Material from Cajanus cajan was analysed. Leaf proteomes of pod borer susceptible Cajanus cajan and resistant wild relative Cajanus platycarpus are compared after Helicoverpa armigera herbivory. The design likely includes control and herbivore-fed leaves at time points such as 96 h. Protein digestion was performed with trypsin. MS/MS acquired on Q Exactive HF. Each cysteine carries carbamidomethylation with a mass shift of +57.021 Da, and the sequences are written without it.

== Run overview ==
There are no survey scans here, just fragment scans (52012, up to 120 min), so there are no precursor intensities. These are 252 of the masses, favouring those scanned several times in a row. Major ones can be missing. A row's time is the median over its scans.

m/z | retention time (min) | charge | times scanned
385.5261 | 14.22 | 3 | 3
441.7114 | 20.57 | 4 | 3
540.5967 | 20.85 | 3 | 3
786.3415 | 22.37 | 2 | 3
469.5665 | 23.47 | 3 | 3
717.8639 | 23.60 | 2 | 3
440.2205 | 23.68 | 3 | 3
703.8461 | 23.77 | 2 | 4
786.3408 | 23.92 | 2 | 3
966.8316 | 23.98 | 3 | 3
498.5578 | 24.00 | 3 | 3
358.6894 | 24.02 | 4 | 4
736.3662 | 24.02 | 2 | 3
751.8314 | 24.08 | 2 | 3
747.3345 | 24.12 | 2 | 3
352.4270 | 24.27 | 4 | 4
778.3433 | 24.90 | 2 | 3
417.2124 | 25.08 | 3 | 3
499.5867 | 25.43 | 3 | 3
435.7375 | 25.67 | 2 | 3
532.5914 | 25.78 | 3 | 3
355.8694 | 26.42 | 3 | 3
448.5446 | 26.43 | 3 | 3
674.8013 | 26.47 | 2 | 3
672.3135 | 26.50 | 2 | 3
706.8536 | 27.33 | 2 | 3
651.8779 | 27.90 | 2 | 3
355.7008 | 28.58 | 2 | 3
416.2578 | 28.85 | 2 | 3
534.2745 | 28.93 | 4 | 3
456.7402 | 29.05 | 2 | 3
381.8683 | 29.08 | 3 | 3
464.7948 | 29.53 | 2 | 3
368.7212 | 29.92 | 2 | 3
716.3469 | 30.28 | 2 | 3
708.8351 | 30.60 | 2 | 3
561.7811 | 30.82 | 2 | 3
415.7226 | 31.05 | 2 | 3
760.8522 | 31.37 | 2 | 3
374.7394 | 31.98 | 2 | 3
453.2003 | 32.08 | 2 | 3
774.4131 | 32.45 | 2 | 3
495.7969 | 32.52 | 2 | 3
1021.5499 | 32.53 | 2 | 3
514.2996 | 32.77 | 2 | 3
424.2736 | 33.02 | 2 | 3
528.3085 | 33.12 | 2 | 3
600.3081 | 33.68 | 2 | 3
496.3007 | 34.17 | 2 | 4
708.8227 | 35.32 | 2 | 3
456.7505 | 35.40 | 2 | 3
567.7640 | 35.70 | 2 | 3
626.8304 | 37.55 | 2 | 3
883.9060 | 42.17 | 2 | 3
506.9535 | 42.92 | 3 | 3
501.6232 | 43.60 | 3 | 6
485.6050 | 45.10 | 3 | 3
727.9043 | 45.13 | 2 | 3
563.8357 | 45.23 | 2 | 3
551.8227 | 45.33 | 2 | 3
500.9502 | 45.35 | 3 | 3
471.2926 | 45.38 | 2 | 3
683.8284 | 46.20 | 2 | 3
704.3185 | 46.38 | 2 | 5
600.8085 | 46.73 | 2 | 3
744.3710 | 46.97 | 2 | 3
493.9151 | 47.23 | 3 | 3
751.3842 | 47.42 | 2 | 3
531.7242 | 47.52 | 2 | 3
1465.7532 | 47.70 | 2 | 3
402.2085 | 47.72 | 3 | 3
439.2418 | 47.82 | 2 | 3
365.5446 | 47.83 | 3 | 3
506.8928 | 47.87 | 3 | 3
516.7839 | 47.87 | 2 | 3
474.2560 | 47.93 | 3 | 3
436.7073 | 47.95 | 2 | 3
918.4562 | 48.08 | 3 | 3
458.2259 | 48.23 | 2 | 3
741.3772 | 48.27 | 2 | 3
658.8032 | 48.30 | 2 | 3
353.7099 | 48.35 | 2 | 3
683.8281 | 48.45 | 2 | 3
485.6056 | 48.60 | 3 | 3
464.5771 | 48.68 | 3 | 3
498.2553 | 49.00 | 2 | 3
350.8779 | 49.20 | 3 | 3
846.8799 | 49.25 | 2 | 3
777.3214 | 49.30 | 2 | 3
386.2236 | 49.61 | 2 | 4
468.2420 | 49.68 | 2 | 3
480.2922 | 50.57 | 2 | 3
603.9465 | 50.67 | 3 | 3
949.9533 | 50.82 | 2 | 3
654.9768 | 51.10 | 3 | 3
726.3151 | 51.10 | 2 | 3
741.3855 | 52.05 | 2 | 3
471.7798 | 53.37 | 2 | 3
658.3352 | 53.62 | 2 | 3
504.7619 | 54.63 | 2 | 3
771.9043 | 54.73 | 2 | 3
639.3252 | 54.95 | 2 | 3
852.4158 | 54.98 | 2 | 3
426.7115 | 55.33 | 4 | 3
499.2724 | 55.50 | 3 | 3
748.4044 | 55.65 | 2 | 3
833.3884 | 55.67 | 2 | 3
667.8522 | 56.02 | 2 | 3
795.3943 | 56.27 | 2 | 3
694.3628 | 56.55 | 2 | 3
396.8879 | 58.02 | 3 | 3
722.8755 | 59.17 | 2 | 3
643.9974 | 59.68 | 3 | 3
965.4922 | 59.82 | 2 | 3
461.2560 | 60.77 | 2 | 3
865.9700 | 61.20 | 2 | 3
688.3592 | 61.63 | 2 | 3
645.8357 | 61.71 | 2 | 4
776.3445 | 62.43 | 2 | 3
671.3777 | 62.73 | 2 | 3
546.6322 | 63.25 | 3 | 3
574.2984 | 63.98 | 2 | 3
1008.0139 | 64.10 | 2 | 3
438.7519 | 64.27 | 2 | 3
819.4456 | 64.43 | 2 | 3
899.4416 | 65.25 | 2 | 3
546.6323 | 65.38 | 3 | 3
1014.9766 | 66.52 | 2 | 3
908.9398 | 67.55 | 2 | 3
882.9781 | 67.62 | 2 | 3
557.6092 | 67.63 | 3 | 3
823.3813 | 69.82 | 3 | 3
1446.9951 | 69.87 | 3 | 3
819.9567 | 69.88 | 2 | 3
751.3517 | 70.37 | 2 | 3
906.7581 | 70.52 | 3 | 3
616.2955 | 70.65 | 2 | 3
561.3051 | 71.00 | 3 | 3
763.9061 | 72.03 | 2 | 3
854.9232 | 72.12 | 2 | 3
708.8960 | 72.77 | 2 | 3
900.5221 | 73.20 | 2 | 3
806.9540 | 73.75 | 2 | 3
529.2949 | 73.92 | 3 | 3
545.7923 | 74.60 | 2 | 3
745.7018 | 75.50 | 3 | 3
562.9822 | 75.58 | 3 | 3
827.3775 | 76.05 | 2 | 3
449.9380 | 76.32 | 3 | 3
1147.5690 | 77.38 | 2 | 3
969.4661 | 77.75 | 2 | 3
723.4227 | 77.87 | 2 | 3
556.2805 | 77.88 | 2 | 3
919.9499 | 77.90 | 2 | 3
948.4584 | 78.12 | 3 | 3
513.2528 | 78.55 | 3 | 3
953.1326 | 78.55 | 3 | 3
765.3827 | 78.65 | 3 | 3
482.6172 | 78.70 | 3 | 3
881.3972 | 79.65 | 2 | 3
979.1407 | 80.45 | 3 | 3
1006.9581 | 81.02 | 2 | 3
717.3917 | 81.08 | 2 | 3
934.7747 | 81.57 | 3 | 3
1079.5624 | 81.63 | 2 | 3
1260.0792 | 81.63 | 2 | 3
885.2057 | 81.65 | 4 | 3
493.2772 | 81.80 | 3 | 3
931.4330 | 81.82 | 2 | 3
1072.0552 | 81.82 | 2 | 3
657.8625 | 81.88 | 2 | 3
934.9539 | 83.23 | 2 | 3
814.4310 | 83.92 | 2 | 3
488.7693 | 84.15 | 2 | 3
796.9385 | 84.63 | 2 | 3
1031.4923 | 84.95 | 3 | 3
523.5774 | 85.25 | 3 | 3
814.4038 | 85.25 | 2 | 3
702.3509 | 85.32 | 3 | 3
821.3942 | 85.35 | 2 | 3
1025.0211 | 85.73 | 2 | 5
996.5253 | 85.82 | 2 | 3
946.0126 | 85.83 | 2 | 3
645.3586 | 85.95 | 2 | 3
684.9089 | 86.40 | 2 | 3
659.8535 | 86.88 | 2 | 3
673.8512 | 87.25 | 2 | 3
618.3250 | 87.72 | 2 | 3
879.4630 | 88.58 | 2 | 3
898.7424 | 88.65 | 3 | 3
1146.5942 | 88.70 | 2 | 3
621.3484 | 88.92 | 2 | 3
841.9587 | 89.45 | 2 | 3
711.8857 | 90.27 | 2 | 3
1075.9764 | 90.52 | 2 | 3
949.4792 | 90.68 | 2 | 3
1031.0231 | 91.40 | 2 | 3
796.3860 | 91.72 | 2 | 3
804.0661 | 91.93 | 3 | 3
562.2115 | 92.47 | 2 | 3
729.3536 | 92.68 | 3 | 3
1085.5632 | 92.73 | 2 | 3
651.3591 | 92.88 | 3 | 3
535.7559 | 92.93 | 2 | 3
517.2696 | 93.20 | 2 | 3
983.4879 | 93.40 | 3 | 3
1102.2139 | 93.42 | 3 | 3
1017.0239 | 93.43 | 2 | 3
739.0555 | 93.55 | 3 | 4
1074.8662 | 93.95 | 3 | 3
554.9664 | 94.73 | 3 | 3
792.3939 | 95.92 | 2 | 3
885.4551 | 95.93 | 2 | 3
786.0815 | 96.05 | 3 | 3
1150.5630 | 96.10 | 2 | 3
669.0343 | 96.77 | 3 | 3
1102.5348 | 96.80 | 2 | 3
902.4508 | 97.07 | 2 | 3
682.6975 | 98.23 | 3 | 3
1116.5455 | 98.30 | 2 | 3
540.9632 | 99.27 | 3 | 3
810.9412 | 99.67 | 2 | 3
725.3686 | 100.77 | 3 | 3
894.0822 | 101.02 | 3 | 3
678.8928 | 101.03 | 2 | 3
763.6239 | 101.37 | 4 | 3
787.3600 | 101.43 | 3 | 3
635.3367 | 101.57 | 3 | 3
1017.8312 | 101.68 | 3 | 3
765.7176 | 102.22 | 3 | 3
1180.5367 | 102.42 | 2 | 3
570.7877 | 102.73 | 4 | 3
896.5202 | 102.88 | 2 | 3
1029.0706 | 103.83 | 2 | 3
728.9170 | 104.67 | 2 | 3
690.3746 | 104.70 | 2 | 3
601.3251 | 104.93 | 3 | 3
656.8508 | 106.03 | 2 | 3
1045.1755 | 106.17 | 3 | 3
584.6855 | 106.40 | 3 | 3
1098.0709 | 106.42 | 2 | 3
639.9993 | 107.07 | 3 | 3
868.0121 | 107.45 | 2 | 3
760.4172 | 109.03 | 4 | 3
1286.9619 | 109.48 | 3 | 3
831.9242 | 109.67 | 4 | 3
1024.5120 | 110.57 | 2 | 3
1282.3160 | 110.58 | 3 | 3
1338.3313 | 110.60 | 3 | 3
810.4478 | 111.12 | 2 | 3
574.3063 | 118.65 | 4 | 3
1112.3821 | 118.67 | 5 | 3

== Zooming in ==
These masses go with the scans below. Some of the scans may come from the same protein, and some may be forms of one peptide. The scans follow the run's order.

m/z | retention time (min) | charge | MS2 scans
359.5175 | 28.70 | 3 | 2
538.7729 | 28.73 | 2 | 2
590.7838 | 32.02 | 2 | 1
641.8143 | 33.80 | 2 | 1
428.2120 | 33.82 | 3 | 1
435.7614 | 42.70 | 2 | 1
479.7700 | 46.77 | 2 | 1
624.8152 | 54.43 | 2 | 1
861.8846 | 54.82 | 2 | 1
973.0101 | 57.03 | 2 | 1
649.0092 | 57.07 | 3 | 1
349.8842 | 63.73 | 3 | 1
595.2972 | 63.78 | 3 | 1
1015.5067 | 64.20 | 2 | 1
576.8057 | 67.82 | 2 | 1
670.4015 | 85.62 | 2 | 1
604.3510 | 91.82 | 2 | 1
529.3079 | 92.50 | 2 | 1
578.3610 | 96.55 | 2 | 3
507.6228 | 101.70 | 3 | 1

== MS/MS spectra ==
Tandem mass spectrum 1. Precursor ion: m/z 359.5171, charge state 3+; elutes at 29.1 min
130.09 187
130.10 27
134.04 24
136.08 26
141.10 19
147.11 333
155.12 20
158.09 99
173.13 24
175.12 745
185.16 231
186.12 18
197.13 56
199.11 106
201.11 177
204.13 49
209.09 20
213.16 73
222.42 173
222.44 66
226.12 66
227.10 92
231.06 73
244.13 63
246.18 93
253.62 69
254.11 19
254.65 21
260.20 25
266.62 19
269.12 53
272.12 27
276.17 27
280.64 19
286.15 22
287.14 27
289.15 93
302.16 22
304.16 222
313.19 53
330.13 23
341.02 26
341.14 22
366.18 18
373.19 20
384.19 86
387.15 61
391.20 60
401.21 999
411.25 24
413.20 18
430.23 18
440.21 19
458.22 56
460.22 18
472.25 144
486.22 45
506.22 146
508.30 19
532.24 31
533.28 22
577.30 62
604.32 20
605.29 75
Sequences that fit:
1) FKDDVAPER: almost certain
Source protein: Stress-response A/B barrel domain-containing protein (KK1_011393, A0A151TDP7)
Fragment matches: 175.12 (y1); 304.16 (y2); 401.21 (y3); 201.11 (y3++); 472.25 (y4); 276.17 (b2); 391.20 (b3); 506.22 (b4); 253.62 (b4++); 605.29 (b5); 158.09 (y1-NH3); 286.15 (y2-H2O); 287.14 (y2-NH3); 384.19 (y3-NH3); 373.19 (b3-H2O); 577.30 (a5); 199.11 (int. PE-CO); 209.09 (int. PE-H2O); 227.10 (int. PE); 231.06 (int. DD); 244.13 (int. KD); 330.13 (int. DDV); 458.22 (int. KDDV)

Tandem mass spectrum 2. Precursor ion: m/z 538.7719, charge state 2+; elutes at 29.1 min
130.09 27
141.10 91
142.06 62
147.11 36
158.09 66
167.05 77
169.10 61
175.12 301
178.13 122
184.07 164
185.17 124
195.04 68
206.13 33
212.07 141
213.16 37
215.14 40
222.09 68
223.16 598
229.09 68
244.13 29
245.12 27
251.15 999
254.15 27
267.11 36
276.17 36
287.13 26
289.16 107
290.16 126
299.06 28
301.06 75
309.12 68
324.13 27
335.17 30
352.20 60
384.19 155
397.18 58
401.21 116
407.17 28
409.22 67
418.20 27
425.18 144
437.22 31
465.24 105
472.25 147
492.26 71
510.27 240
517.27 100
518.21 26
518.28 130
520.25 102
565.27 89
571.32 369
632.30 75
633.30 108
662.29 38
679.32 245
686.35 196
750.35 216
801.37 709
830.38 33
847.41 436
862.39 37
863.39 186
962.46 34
The same neutral mass as scan 1, in a different charge state and at about the same time. Recurring here: that scan's b2, y1, y3 and y4.
Sequences that fit:
1) FKDDVAPER: almost certain
Source protein: Stress-response A/B barrel domain-containing protein (KK1_011393, A0A151TDP7)
Fragment matches: 175.12 (y1); 401.21 (y3); 472.25 (y4); 571.32 (y5); 686.35 (y6); 801.37 (y7); 465.24 (y8++); 276.17 (b2); 158.09 (y1-NH3); 287.13 (y2-NH3); 384.19 (y3-NH3)

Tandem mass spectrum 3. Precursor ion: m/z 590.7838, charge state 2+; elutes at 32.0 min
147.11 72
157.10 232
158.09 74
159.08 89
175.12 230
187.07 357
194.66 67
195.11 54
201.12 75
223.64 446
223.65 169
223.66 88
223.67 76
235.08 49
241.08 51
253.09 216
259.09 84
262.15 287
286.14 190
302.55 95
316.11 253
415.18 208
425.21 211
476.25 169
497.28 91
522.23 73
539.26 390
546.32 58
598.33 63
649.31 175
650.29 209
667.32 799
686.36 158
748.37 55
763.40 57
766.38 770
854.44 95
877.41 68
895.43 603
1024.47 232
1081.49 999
Sequences that fit:
1) VGEEVQNYSR: almost certain
Source protein: Membrane insertase YidC/Oxa/ALB C-terminal domain-containing protein (KK1_021818, A0A151TMD8)
Fragment matches: 175.12 (y1); 262.15 (y2); 425.21 (y3); 539.26 (y4); 667.32 (y5); 766.38 (y6); 895.43 (y7); 1024.47 (y8); 1081.49 (y9); 157.10 (b2); 286.14 (b3); 415.18 (b4); 158.09 (y1-NH3); 522.23 (y4-NH3); 649.31 (y5-H2O); 650.29 (y5-NH3); 877.41 (y7-H2O); 159.08 (int. GE-CO); 187.07 (int. GE); 241.08 (int. EE-H2O); 259.09 (int. EE); 316.11 (int. GEE)

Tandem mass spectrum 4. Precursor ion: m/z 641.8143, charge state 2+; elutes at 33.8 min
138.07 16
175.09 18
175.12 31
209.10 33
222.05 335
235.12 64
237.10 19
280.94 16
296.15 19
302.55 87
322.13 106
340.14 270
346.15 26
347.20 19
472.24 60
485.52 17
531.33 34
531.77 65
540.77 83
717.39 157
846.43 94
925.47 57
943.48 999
Sequences that fit:
1) MAHPEGELATAR: almost certain
Source protein: (S)-2-hydroxy-acid oxidase (KK1_037551, A0A151RF01)
Fragment matches: 175.12 (y1); 347.20 (y3); 531.33 (y5); 717.39 (y7); 846.43 (y8); 943.48 (y9); 472.24 (y9++); 540.77 (y10++); 340.14 (b3); 925.47 (y9-H2O); 531.77 (y10-H2O++); 322.13 (b3-H2O); 175.09 (a2); 209.10 (int. AH); 235.12 (int. HP)

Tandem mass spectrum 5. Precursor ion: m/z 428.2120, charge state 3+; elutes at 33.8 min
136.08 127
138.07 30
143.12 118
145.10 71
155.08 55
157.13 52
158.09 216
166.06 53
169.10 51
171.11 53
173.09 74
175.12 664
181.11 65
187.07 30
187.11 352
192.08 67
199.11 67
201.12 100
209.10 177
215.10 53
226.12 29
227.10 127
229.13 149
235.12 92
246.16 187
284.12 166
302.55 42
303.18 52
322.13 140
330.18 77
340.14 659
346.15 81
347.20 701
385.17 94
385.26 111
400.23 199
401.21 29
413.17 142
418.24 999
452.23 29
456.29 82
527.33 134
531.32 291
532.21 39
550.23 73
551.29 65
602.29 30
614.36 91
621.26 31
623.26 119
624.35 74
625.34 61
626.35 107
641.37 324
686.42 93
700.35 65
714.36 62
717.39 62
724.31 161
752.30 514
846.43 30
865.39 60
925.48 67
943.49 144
The same neutral mass as scan 4, in a different charge state and at about the same time. Recurring here: scan 4's b3, y1, y3, y5, y7, y8 and y9.
Sequences that fit:
1) MAHPEGELATAR: almost certain
Source protein: (S)-2-hydroxy-acid oxidase (KK1_037551, A0A151RF01)
Fragment matches: 175.12 (y1); 246.16 (y2); 347.20 (y3); 418.24 (y4); 531.32 (y5); 717.39 (y7); 846.43 (y8); 943.49 (y9); 340.14 (b3); 623.26 (b6); 752.30 (b7); 865.39 (b8); 158.09 (y1-NH3); 229.13 (y2-NH3); 330.18 (y3-NH3); 400.23 (y4-H2O); 401.21 (y4-NH3); 925.48 (y9-H2O); 322.13 (b3-H2O); 724.31 (a7); 145.10 (int. AT-CO); 155.08 (int. AT-H2O); 173.09 (int. AT); 181.11 (int. AH-CO); 187.07 (int. EG); 199.11 (int. PE-CO); 209.10 (int. AH); 227.10 (int. PE); 235.12 (int. HP); 284.12 (int. PEG); 413.17 (int. PEGE)

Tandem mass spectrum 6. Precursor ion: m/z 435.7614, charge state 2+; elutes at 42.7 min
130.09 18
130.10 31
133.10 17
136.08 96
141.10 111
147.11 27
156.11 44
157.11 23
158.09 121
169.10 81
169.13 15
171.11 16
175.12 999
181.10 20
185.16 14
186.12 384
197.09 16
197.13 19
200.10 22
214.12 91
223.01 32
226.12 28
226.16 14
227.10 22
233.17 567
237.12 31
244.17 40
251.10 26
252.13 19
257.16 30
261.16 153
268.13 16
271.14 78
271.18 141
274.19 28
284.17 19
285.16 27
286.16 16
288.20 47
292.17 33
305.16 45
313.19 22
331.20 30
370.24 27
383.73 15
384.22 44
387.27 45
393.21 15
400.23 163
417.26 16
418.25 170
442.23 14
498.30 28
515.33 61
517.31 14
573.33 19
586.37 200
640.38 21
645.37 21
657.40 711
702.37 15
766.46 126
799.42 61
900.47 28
Sequences that fit:
1) NVAAQLVR: almost certain
Source protein: (S)-2-hydroxy-acid oxidase (KK1_037551, A0A151RF01)
Fragment matches: 175.12 (y1); 274.19 (y2); 387.27 (y3); 515.33 (y4); 586.37 (y5); 657.40 (y6); 214.12 (b2); 285.16 (b3); 157.11 (y1-H2O); 158.09 (y1-NH3); 370.24 (y3-NH3); 498.30 (y4-NH3); 640.38 (y6-NH3); 197.09 (b2-NH3); 268.13 (b3-NH3); 186.12 (a2); 257.16 (a3); 171.11 (int. VA); 200.10 (int. AQ); 271.14 (int. AAQ); 313.19 (int. AQL); 384.22 (int. AAQL)

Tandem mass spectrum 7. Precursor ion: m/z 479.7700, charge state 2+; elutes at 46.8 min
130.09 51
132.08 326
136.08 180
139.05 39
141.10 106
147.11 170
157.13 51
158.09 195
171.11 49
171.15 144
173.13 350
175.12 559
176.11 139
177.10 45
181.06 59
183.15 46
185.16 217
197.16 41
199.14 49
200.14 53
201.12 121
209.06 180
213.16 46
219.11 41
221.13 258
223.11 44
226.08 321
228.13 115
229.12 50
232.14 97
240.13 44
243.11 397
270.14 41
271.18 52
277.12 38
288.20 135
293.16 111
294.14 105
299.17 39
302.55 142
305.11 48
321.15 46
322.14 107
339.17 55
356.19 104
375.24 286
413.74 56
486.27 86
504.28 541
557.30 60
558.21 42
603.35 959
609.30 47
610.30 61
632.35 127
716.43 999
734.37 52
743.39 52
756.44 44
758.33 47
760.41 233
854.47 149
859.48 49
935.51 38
Sequences that fit:
1) NQLVESLR: almost certain
Source protein: non-specific serine/threonine protein kinase (KK1_019301, A0A151TCC7)
Fragment matches: 175.12 (y1); 288.20 (y2); 375.24 (y3); 504.28 (y4); 603.35 (y5); 716.43 (y6); 243.11 (b2); 356.19 (b3); 158.09 (y1-NH3); 271.18 (y2-NH3); 486.27 (y4-H2O); 413.74 (y7-H2O++); 226.08 (b2-NH3); 339.17 (b3-NH3); 173.13 (int. SL-CO); 185.16 (int. LV-CO); 201.12 (int. SL); 213.16 (int. LV); 229.12 (int. VE)

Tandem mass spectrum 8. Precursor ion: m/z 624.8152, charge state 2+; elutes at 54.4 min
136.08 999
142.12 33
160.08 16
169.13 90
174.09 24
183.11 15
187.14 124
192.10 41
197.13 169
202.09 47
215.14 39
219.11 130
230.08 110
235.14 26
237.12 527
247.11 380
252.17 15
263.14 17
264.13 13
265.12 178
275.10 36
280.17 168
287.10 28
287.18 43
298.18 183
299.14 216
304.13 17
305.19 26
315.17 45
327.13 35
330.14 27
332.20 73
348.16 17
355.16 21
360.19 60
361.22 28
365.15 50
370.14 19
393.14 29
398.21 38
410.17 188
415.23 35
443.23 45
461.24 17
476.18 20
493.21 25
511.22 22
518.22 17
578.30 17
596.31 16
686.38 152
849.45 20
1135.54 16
Sequences that fit:
1) LGDNYPIDSVR: about even
Source protein: non-specific serine/threonine protein kinase (KK1_016264, A0A151T3X7), if the peptide is right
Fragment matches: 361.22 (y3); 686.38 (y6); 849.45 (y7); 1135.54 (y10); 136.08 (immonium Y)

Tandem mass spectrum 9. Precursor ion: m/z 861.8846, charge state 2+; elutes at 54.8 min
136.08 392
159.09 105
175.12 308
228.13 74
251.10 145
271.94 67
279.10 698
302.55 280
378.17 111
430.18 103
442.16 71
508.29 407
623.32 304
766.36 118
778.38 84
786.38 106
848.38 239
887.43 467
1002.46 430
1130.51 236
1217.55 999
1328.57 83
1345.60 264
Sequences that fit:
1) YDVQSQDTYDYVAR: almost certain
Source protein: non-specific serine/threonine protein kinase (KK1_016264, A0A151T3X7)
Fragment matches: 175.12 (y1); 508.29 (y4); 623.32 (y5); 786.38 (y6); 887.43 (y7); 1002.46 (y8); 1130.51 (y9); 1217.55 (y10); 1345.60 (y11); 279.10 (b2); 378.17 (b3); 1328.57 (y11-NH3); 251.10 (a2); 228.13 (int. VQ); 442.16 (int. YDY); 136.08 (immonium Y)

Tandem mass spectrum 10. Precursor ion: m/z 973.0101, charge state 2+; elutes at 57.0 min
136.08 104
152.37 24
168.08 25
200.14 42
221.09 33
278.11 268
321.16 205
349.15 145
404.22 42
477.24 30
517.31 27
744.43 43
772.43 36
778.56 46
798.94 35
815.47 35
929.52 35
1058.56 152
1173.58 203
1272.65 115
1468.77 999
Sequences that fit:
1) YGGAKPVVDQ[Deamidated]NAGGIITAGR: highly likely
2) YGGAKPVVDQN[Deamidated]AGGIITAGR: less likely
The doubt is over which residue is modified.
Source protein: Membrane insertase YidC/Oxa/ALB C-terminal domain-containing protein (KK1_021818, A0A151TMD8)
Fragment matches (top candidate): 404.22 (y4); 517.31 (y5); 744.43 (y8); 815.47 (y9); 929.52 (y10); 1058.56 (y11); 1173.58 (y12); 1272.65 (y13); 1468.77 (y15); 798.94 (y16++); 221.09 (b2); 278.11 (b3); 349.15 (b4); 477.24 (b5); 772.43 (b8); 321.16 (a4); 200.14 (int. AK); 136.08 (immonium Y)

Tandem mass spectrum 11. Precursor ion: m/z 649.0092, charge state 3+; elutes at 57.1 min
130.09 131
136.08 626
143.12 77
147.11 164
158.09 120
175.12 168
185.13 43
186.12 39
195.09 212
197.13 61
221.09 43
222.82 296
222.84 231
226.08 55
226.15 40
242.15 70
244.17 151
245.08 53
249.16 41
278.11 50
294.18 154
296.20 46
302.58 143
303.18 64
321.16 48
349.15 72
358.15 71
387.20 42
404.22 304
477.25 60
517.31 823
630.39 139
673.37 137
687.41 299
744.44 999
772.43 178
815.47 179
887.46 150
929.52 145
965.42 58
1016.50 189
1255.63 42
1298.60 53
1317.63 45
The same neutral mass as scan 10, in a different charge state and at about the same time. Shared peaks include scan 10's b4, b5, b8, y4, y5, y8, y9 and y10.
Sequences that fit:
1) YGGAKPVVDQ[Deamidated]NAGGIITAGR: highly likely
Source protein: Membrane insertase YidC/Oxa/ALB C-terminal domain-containing protein (KK1_021818, A0A151TMD8)
Fragment matches: 175.12 (y1); 303.18 (y3); 404.22 (y4); 517.31 (y5); 630.39 (y6); 687.41 (y7); 744.44 (y8); 815.47 (y9); 929.52 (y10); 221.09 (b2); 278.11 (b3); 349.15 (b4); 477.25 (b5); 673.37 (b7); 772.43 (b8); 887.46 (b9); 1016.50 (b10); 158.09 (y1-NH3); 387.20 (y4-NH3); 1255.63 (y13-NH3); 1298.60 (b14-NH3); 321.16 (a4); 197.13 (int. PV); 226.15 (int. KP); 245.08 (int. DQ[Deamidated]); 296.20 (int. PVV); 136.08 (immonium Y)

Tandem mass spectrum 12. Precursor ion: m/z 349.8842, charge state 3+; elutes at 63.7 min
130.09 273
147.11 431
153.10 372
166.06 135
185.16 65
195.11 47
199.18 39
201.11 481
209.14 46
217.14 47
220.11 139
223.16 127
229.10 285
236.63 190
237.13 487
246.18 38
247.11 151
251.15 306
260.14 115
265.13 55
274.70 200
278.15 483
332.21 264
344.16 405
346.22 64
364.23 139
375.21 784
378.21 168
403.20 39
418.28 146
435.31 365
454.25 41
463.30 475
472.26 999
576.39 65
Sequences that fit:
1) LVHLIPPMK: almost certain
Source protein: Stress-response A/B barrel domain-containing protein (KK1_011393, A0A151TDP7)
Fragment matches: 147.11 (y1); 278.15 (y2); 375.21 (y3); 472.26 (y4); 236.63 (y4++); 463.30 (b4); 576.39 (b5); 130.09 (y1-NH3); 260.14 (y2-H2O); 454.25 (y4-H2O); 332.21 (b3-H2O); 185.16 (a2); 435.31 (a4); 195.11 (int. PP); 201.11 (int. PM-CO); 209.14 (int. VH-CO); 223.16 (int. HL-CO); 229.10 (int. PM); 237.13 (int. VH); 251.15 (int. HL); 364.23 (int. HLI)

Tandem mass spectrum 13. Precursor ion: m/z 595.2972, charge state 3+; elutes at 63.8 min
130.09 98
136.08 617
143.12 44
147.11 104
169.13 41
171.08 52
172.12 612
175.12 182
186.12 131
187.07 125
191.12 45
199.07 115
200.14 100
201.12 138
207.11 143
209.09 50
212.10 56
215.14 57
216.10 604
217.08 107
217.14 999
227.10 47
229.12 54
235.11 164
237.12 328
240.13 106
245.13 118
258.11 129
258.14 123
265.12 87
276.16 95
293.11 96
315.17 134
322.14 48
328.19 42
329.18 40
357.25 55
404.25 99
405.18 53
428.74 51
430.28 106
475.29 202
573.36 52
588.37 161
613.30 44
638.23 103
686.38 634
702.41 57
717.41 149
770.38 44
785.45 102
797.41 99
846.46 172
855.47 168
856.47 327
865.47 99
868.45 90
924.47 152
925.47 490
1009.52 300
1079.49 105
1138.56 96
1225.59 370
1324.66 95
Sequences that fit:
1) MITNVSEYEEIAKEK: almost certain
Source protein: (S)-2-hydroxy-acid oxidase (KK1_037551, A0A151RF01)
Fragment matches: 147.11 (y1); 276.16 (y2); 404.25 (y3); 475.29 (y4); 588.37 (y5); 717.41 (y6); 846.46 (y7); 1009.52 (y8); 1138.56 (y9); 1225.59 (y10); 613.30 (y10++); 1324.66 (y11); 770.38 (y13++); 245.13 (b2); 130.09 (y1-NH3); 258.14 (y2-H2O); 217.14 (a2); 315.17 (int. TNV); 329.18 (int. ITN); 136.08 (immonium Y)

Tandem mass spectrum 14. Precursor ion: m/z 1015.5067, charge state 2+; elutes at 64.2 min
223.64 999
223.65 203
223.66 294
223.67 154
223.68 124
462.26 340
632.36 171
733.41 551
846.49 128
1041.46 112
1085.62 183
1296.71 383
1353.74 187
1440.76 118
Sequences that fit:
1) SSANETSGPGGPAAITGITVDK: highly likely
Source protein: non-specific serine/threonine protein kinase (KK1_016264, A0A151T3X7)
Fragment matches: 462.26 (y4); 632.36 (y6); 733.41 (y7); 846.49 (y8); 1085.62 (y11); 1296.71 (y14); 1353.74 (y15); 1440.76 (y16)

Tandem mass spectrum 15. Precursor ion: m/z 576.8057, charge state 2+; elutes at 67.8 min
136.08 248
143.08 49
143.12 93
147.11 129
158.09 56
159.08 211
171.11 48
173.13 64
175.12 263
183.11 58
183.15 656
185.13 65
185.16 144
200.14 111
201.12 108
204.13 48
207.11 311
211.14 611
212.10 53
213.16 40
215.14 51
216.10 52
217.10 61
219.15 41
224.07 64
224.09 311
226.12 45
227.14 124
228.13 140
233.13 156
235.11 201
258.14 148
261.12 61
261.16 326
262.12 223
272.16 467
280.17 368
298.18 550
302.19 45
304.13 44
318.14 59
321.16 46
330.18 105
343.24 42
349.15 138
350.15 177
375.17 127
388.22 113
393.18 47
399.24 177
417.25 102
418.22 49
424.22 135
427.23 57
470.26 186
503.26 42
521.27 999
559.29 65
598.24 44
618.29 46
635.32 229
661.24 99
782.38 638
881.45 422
Sequences that fit:
1) TGLVFNPYGGK: almost certain
Source protein: Reticuline oxidase-like protein (KK1_026109, A0A151SBB8)
Fragment matches: 147.11 (y1); 204.13 (y2); 261.16 (y3); 424.22 (y4); 521.27 (y5); 635.32 (y6); 782.38 (y7); 881.45 (y8); 159.08 (b2); 272.16 (b3); 618.29 (y6-NH3); 318.14 (int. PYG); 375.17 (int. NPY); 417.25 (int. GLVF); 136.08 (immonium Y)

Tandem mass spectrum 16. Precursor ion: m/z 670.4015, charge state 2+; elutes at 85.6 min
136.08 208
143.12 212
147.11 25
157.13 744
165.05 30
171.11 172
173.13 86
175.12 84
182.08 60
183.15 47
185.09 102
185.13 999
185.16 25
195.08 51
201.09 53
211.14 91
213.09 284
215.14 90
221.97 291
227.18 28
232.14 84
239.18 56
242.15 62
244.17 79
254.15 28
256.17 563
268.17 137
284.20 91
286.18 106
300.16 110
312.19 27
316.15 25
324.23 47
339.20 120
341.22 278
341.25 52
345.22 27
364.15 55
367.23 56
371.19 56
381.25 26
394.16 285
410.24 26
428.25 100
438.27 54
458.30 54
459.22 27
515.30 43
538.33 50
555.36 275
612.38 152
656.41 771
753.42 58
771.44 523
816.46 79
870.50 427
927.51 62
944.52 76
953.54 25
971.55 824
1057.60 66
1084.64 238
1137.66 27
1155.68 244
Sequences that fit:
1) AIALTVDTPILGR: almost certain
Source protein: (S)-2-hydroxy-acid oxidase (KK1_037551, A0A151RF01)
Fragment matches: 175.12 (y1); 232.14 (y2); 345.22 (y3); 555.36 (y5); 656.41 (y6); 771.44 (y7); 870.50 (y8); 971.55 (y9); 1084.64 (y10); 1155.68 (y11); 185.13 (b2); 256.17 (b3); 538.33 (y5-NH3); 753.42 (y7-H2O); 953.54 (y9-H2O); 1137.66 (y11-H2O); 157.13 (a2); 143.12 (int. LG-CO); 171.11 (int. LG); 183.15 (int. PI-CO); 211.14 (int. PI); 215.14 (int. LT); 227.18 (int. IL); 268.17 (int. ALT-H2O); 284.20 (int. ILG); 286.18 (int. ALT); 312.19 (int. TPI); 316.15 (int. TVD); 324.23 (int. PIL); 381.25 (int. PILG)

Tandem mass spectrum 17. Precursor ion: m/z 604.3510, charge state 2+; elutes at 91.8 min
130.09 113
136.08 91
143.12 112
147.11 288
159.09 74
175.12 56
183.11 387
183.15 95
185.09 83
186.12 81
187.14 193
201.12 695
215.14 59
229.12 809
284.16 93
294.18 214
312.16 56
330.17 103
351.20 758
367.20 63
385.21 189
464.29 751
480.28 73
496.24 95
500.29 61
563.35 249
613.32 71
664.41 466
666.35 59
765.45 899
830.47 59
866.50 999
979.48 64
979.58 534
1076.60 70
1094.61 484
Sequences that fit:
1) IDLTTTVLGFK: almost certain
Source protein: (S)-2-hydroxy-acid oxidase (KK1_037551, A0A151RF01)
Fragment matches: 147.11 (y1); 294.18 (y2); 351.20 (y3); 464.29 (y4); 563.35 (y5); 664.41 (y6); 765.45 (y7); 866.50 (y8); 979.58 (y9); 1094.61 (y10); 229.12 (b2); 130.09 (y1-NH3); 1076.60 (y10-H2O); 201.12 (a2); 187.14 (int. LT-CO); 215.14 (int. LT); 312.16 (int. DLT-H2O); 330.17 (int. DLT)

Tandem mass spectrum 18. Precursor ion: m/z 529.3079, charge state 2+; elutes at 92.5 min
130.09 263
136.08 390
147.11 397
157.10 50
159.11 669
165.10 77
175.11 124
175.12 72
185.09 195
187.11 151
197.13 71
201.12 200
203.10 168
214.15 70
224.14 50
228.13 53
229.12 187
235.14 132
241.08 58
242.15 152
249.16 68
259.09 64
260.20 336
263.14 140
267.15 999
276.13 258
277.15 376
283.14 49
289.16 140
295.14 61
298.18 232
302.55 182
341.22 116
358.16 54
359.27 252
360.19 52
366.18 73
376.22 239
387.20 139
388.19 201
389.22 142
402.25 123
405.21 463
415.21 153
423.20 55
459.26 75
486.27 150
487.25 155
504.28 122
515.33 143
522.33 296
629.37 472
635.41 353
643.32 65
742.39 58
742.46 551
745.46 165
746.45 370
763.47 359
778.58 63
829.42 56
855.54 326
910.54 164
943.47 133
Sequences that fit:
1) FFQLYVLK: almost certain
Source protein: (S)-2-hydroxy-acid oxidase (KK1_037551, A0A151RF01)
Fragment matches: 147.11 (y1); 260.20 (y2); 359.27 (y3); 522.33 (y4); 635.41 (y5); 763.47 (y6); 910.54 (y7); 295.14 (b2); 423.20 (b3); 130.09 (y1-NH3); 746.45 (y6-NH3); 267.15 (a2); 376.22 (int. LYV); 389.22 (int. FQL); 405.21 (int. QLY); 504.28 (int. QLYV); 136.08 (immonium Y)

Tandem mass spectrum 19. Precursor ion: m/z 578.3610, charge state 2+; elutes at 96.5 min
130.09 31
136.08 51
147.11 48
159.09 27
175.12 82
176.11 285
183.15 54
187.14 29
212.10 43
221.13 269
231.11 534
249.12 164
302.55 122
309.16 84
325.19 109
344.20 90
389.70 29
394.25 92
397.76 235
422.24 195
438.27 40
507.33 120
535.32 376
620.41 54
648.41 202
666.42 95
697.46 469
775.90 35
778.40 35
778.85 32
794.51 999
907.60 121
Sequences that fit:
1) FTLPPNLLLK: highly likely
Source protein: (S)-2-hydroxy-acid oxidase (KK1_037551, A0A151RF01)
Fragment matches: 147.11 (y1); 697.46 (y6); 794.51 (y7); 397.76 (y7++); 907.60 (y8); 249.12 (b2); 130.09 (y1-NH3); 231.11 (b2-H2O); 344.20 (b3-H2O); 221.13 (a2); 212.10 (int. PN); 309.16 (int. PPN); 325.19 (int. PNL); 422.24 (int. LPPN); 438.27 (int. PNLL); 535.32 (int. PPNLL); 648.41 (int. PPNLLL)

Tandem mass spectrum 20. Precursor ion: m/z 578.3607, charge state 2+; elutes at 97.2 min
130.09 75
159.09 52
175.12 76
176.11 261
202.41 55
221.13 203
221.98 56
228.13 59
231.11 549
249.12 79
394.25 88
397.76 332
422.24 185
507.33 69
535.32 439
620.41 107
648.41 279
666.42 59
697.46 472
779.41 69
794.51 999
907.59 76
The same precursor as scan 19. Recurring here: scan 19's b2, y6, y7, y7++ and y8.
Sequences that fit:
1) FTLPPNLLLK: highly likely
Source protein: (S)-2-hydroxy-acid oxidase (KK1_037551, A0A151RF01)
Fragment matches: 697.46 (y6); 794.51 (y7); 397.76 (y7++); 907.59 (y8); 249.12 (b2); 130.09 (y1-NH3); 231.11 (b2-H2O); 221.13 (a2); 228.13 (int. NL); 422.24 (int. LPPN); 535.32 (int. PPNLL); 648.41 (int. PPNLLL)

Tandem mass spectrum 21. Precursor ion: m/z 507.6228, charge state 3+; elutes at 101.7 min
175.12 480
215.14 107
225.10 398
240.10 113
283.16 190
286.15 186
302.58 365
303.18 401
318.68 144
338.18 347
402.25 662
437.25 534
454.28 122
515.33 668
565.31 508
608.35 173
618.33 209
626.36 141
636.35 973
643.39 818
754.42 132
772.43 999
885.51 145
Sequences that fit:
1) HSLVQALEQLVQR: almost certain
Source protein: COBW domain-containing protein 1 (KK1_044088, A0A151QX61)
Fragment matches: 175.12 (y1); 303.18 (y2); 402.25 (y3); 515.33 (y4); 643.39 (y5); 772.43 (y6); 885.51 (y7); 225.10 (b2); 338.18 (b3); 437.25 (b4); 565.31 (b5); 283.16 (b5++); 636.35 (b6); 318.68 (b6++); 286.15 (y2-NH3); 626.36 (y5-NH3); 754.42 (y6-H2O); 618.33 (b6-H2O); 608.35 (a6)

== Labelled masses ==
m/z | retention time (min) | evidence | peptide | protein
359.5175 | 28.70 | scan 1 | FKDDVAPER | Stress-response A/B barrel domain-containing protein (A0A151TDP7)
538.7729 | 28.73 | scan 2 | FKDDVAPER | Stress-response A/B barrel domain-containing protein (A0A151TDP7)
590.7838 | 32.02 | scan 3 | VGEEVQNYSR | Membrane insertase YidC/Oxa/ALB C-terminal domain-containing protein (A0A151TMD8)
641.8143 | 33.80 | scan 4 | MAHPEGELATAR | (S)-2-hydroxy-acid oxidase (A0A151RF01)
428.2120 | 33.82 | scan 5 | MAHPEGELATAR | (S)-2-hydroxy-acid oxidase (A0A151RF01)
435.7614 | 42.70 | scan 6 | NVAAQLVR | (S)-2-hydroxy-acid oxidase (A0A151RF01)
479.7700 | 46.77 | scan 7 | NQLVESLR | non-specific serine/threonine protein kinase (A0A151TCC7)
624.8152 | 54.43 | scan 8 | LGDNYPIDSVR (uncertain) | non-specific serine/threonine protein kinase (A0A151T3X7), if the peptide is right
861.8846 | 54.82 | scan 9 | YDVQSQDTYDYVAR | non-specific serine/threonine protein kinase (A0A151T3X7)
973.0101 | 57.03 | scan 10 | YGGAKPVVDQ[Deamidated]NAGGIITAGR (site uncertain) | Membrane insertase YidC/Oxa/ALB C-terminal domain-containing protein (A0A151TMD8)
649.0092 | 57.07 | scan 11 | YGGAKPVVDQ[Deamidated]NAGGIITAGR | Membrane insertase YidC/Oxa/ALB C-terminal domain-containing protein (A0A151TMD8)
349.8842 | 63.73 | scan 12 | LVHLIPPMK | Stress-response A/B barrel domain-containing protein (A0A151TDP7)
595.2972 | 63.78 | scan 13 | MITNVSEYEEIAKEK | (S)-2-hydroxy-acid oxidase (A0A151RF01)
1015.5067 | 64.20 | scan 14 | SSANETSGPGGPAAITGITVDK | non-specific serine/threonine protein kinase (A0A151T3X7)
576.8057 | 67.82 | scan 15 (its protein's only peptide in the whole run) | TGLVFNPYGGK | Reticuline oxidase-like protein (A0A151SBB8) (rests on one peptide)
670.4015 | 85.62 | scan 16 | AIALTVDTPILGR | (S)-2-hydroxy-acid oxidase (A0A151RF01)
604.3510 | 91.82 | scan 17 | IDLTTTVLGFK | (S)-2-hydroxy-acid oxidase (A0A151RF01)
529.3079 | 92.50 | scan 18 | FFQLYVLK | (S)-2-hydroxy-acid oxidase (A0A151RF01)
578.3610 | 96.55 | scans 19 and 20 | FTLPPNLLLK | (S)-2-hydroxy-acid oxidase (A0A151RF01)
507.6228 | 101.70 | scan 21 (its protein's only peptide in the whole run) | HSLVQALEQLVQR | COBW domain-containing protein 1 (A0A151QX61) (rests on one peptide)

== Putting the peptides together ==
- Scans 1, 2 and 12: 2 peptides of Stress-response A/B barrel domain-containing protein (KK1_011393, A0A151TDP7). These scans cover residues 16-24 and 35-43 of its 109 residues.
- Scans 3, 10 and 11: 2 peptides of Membrane insertase YidC/Oxa/ALB C-terminal domain-containing protein (KK1_021818, A0A151TMD8). These scans cover residues 338-357 and 424-433 of its 546 residues.
- Scans 4, 5, 6, 13, 16, 17, 18, 19 and 20: 7 peptides of (S)-2-hydroxy-acid oxidase (KK1_037551, A0A151RF01). These scans cover residues 3-17, 59-69, 84-95, 126-133, 136-143, 152-164 and 173-182 of its 312 residues.
- Scans 9 and 14: 2 peptides of non-specific serine/threonine protein kinase (KK1_016264, A0A151T3X7). These scans cover residues 106-119 and 305-326 of its 642 residues. Scan 8 may belong here too.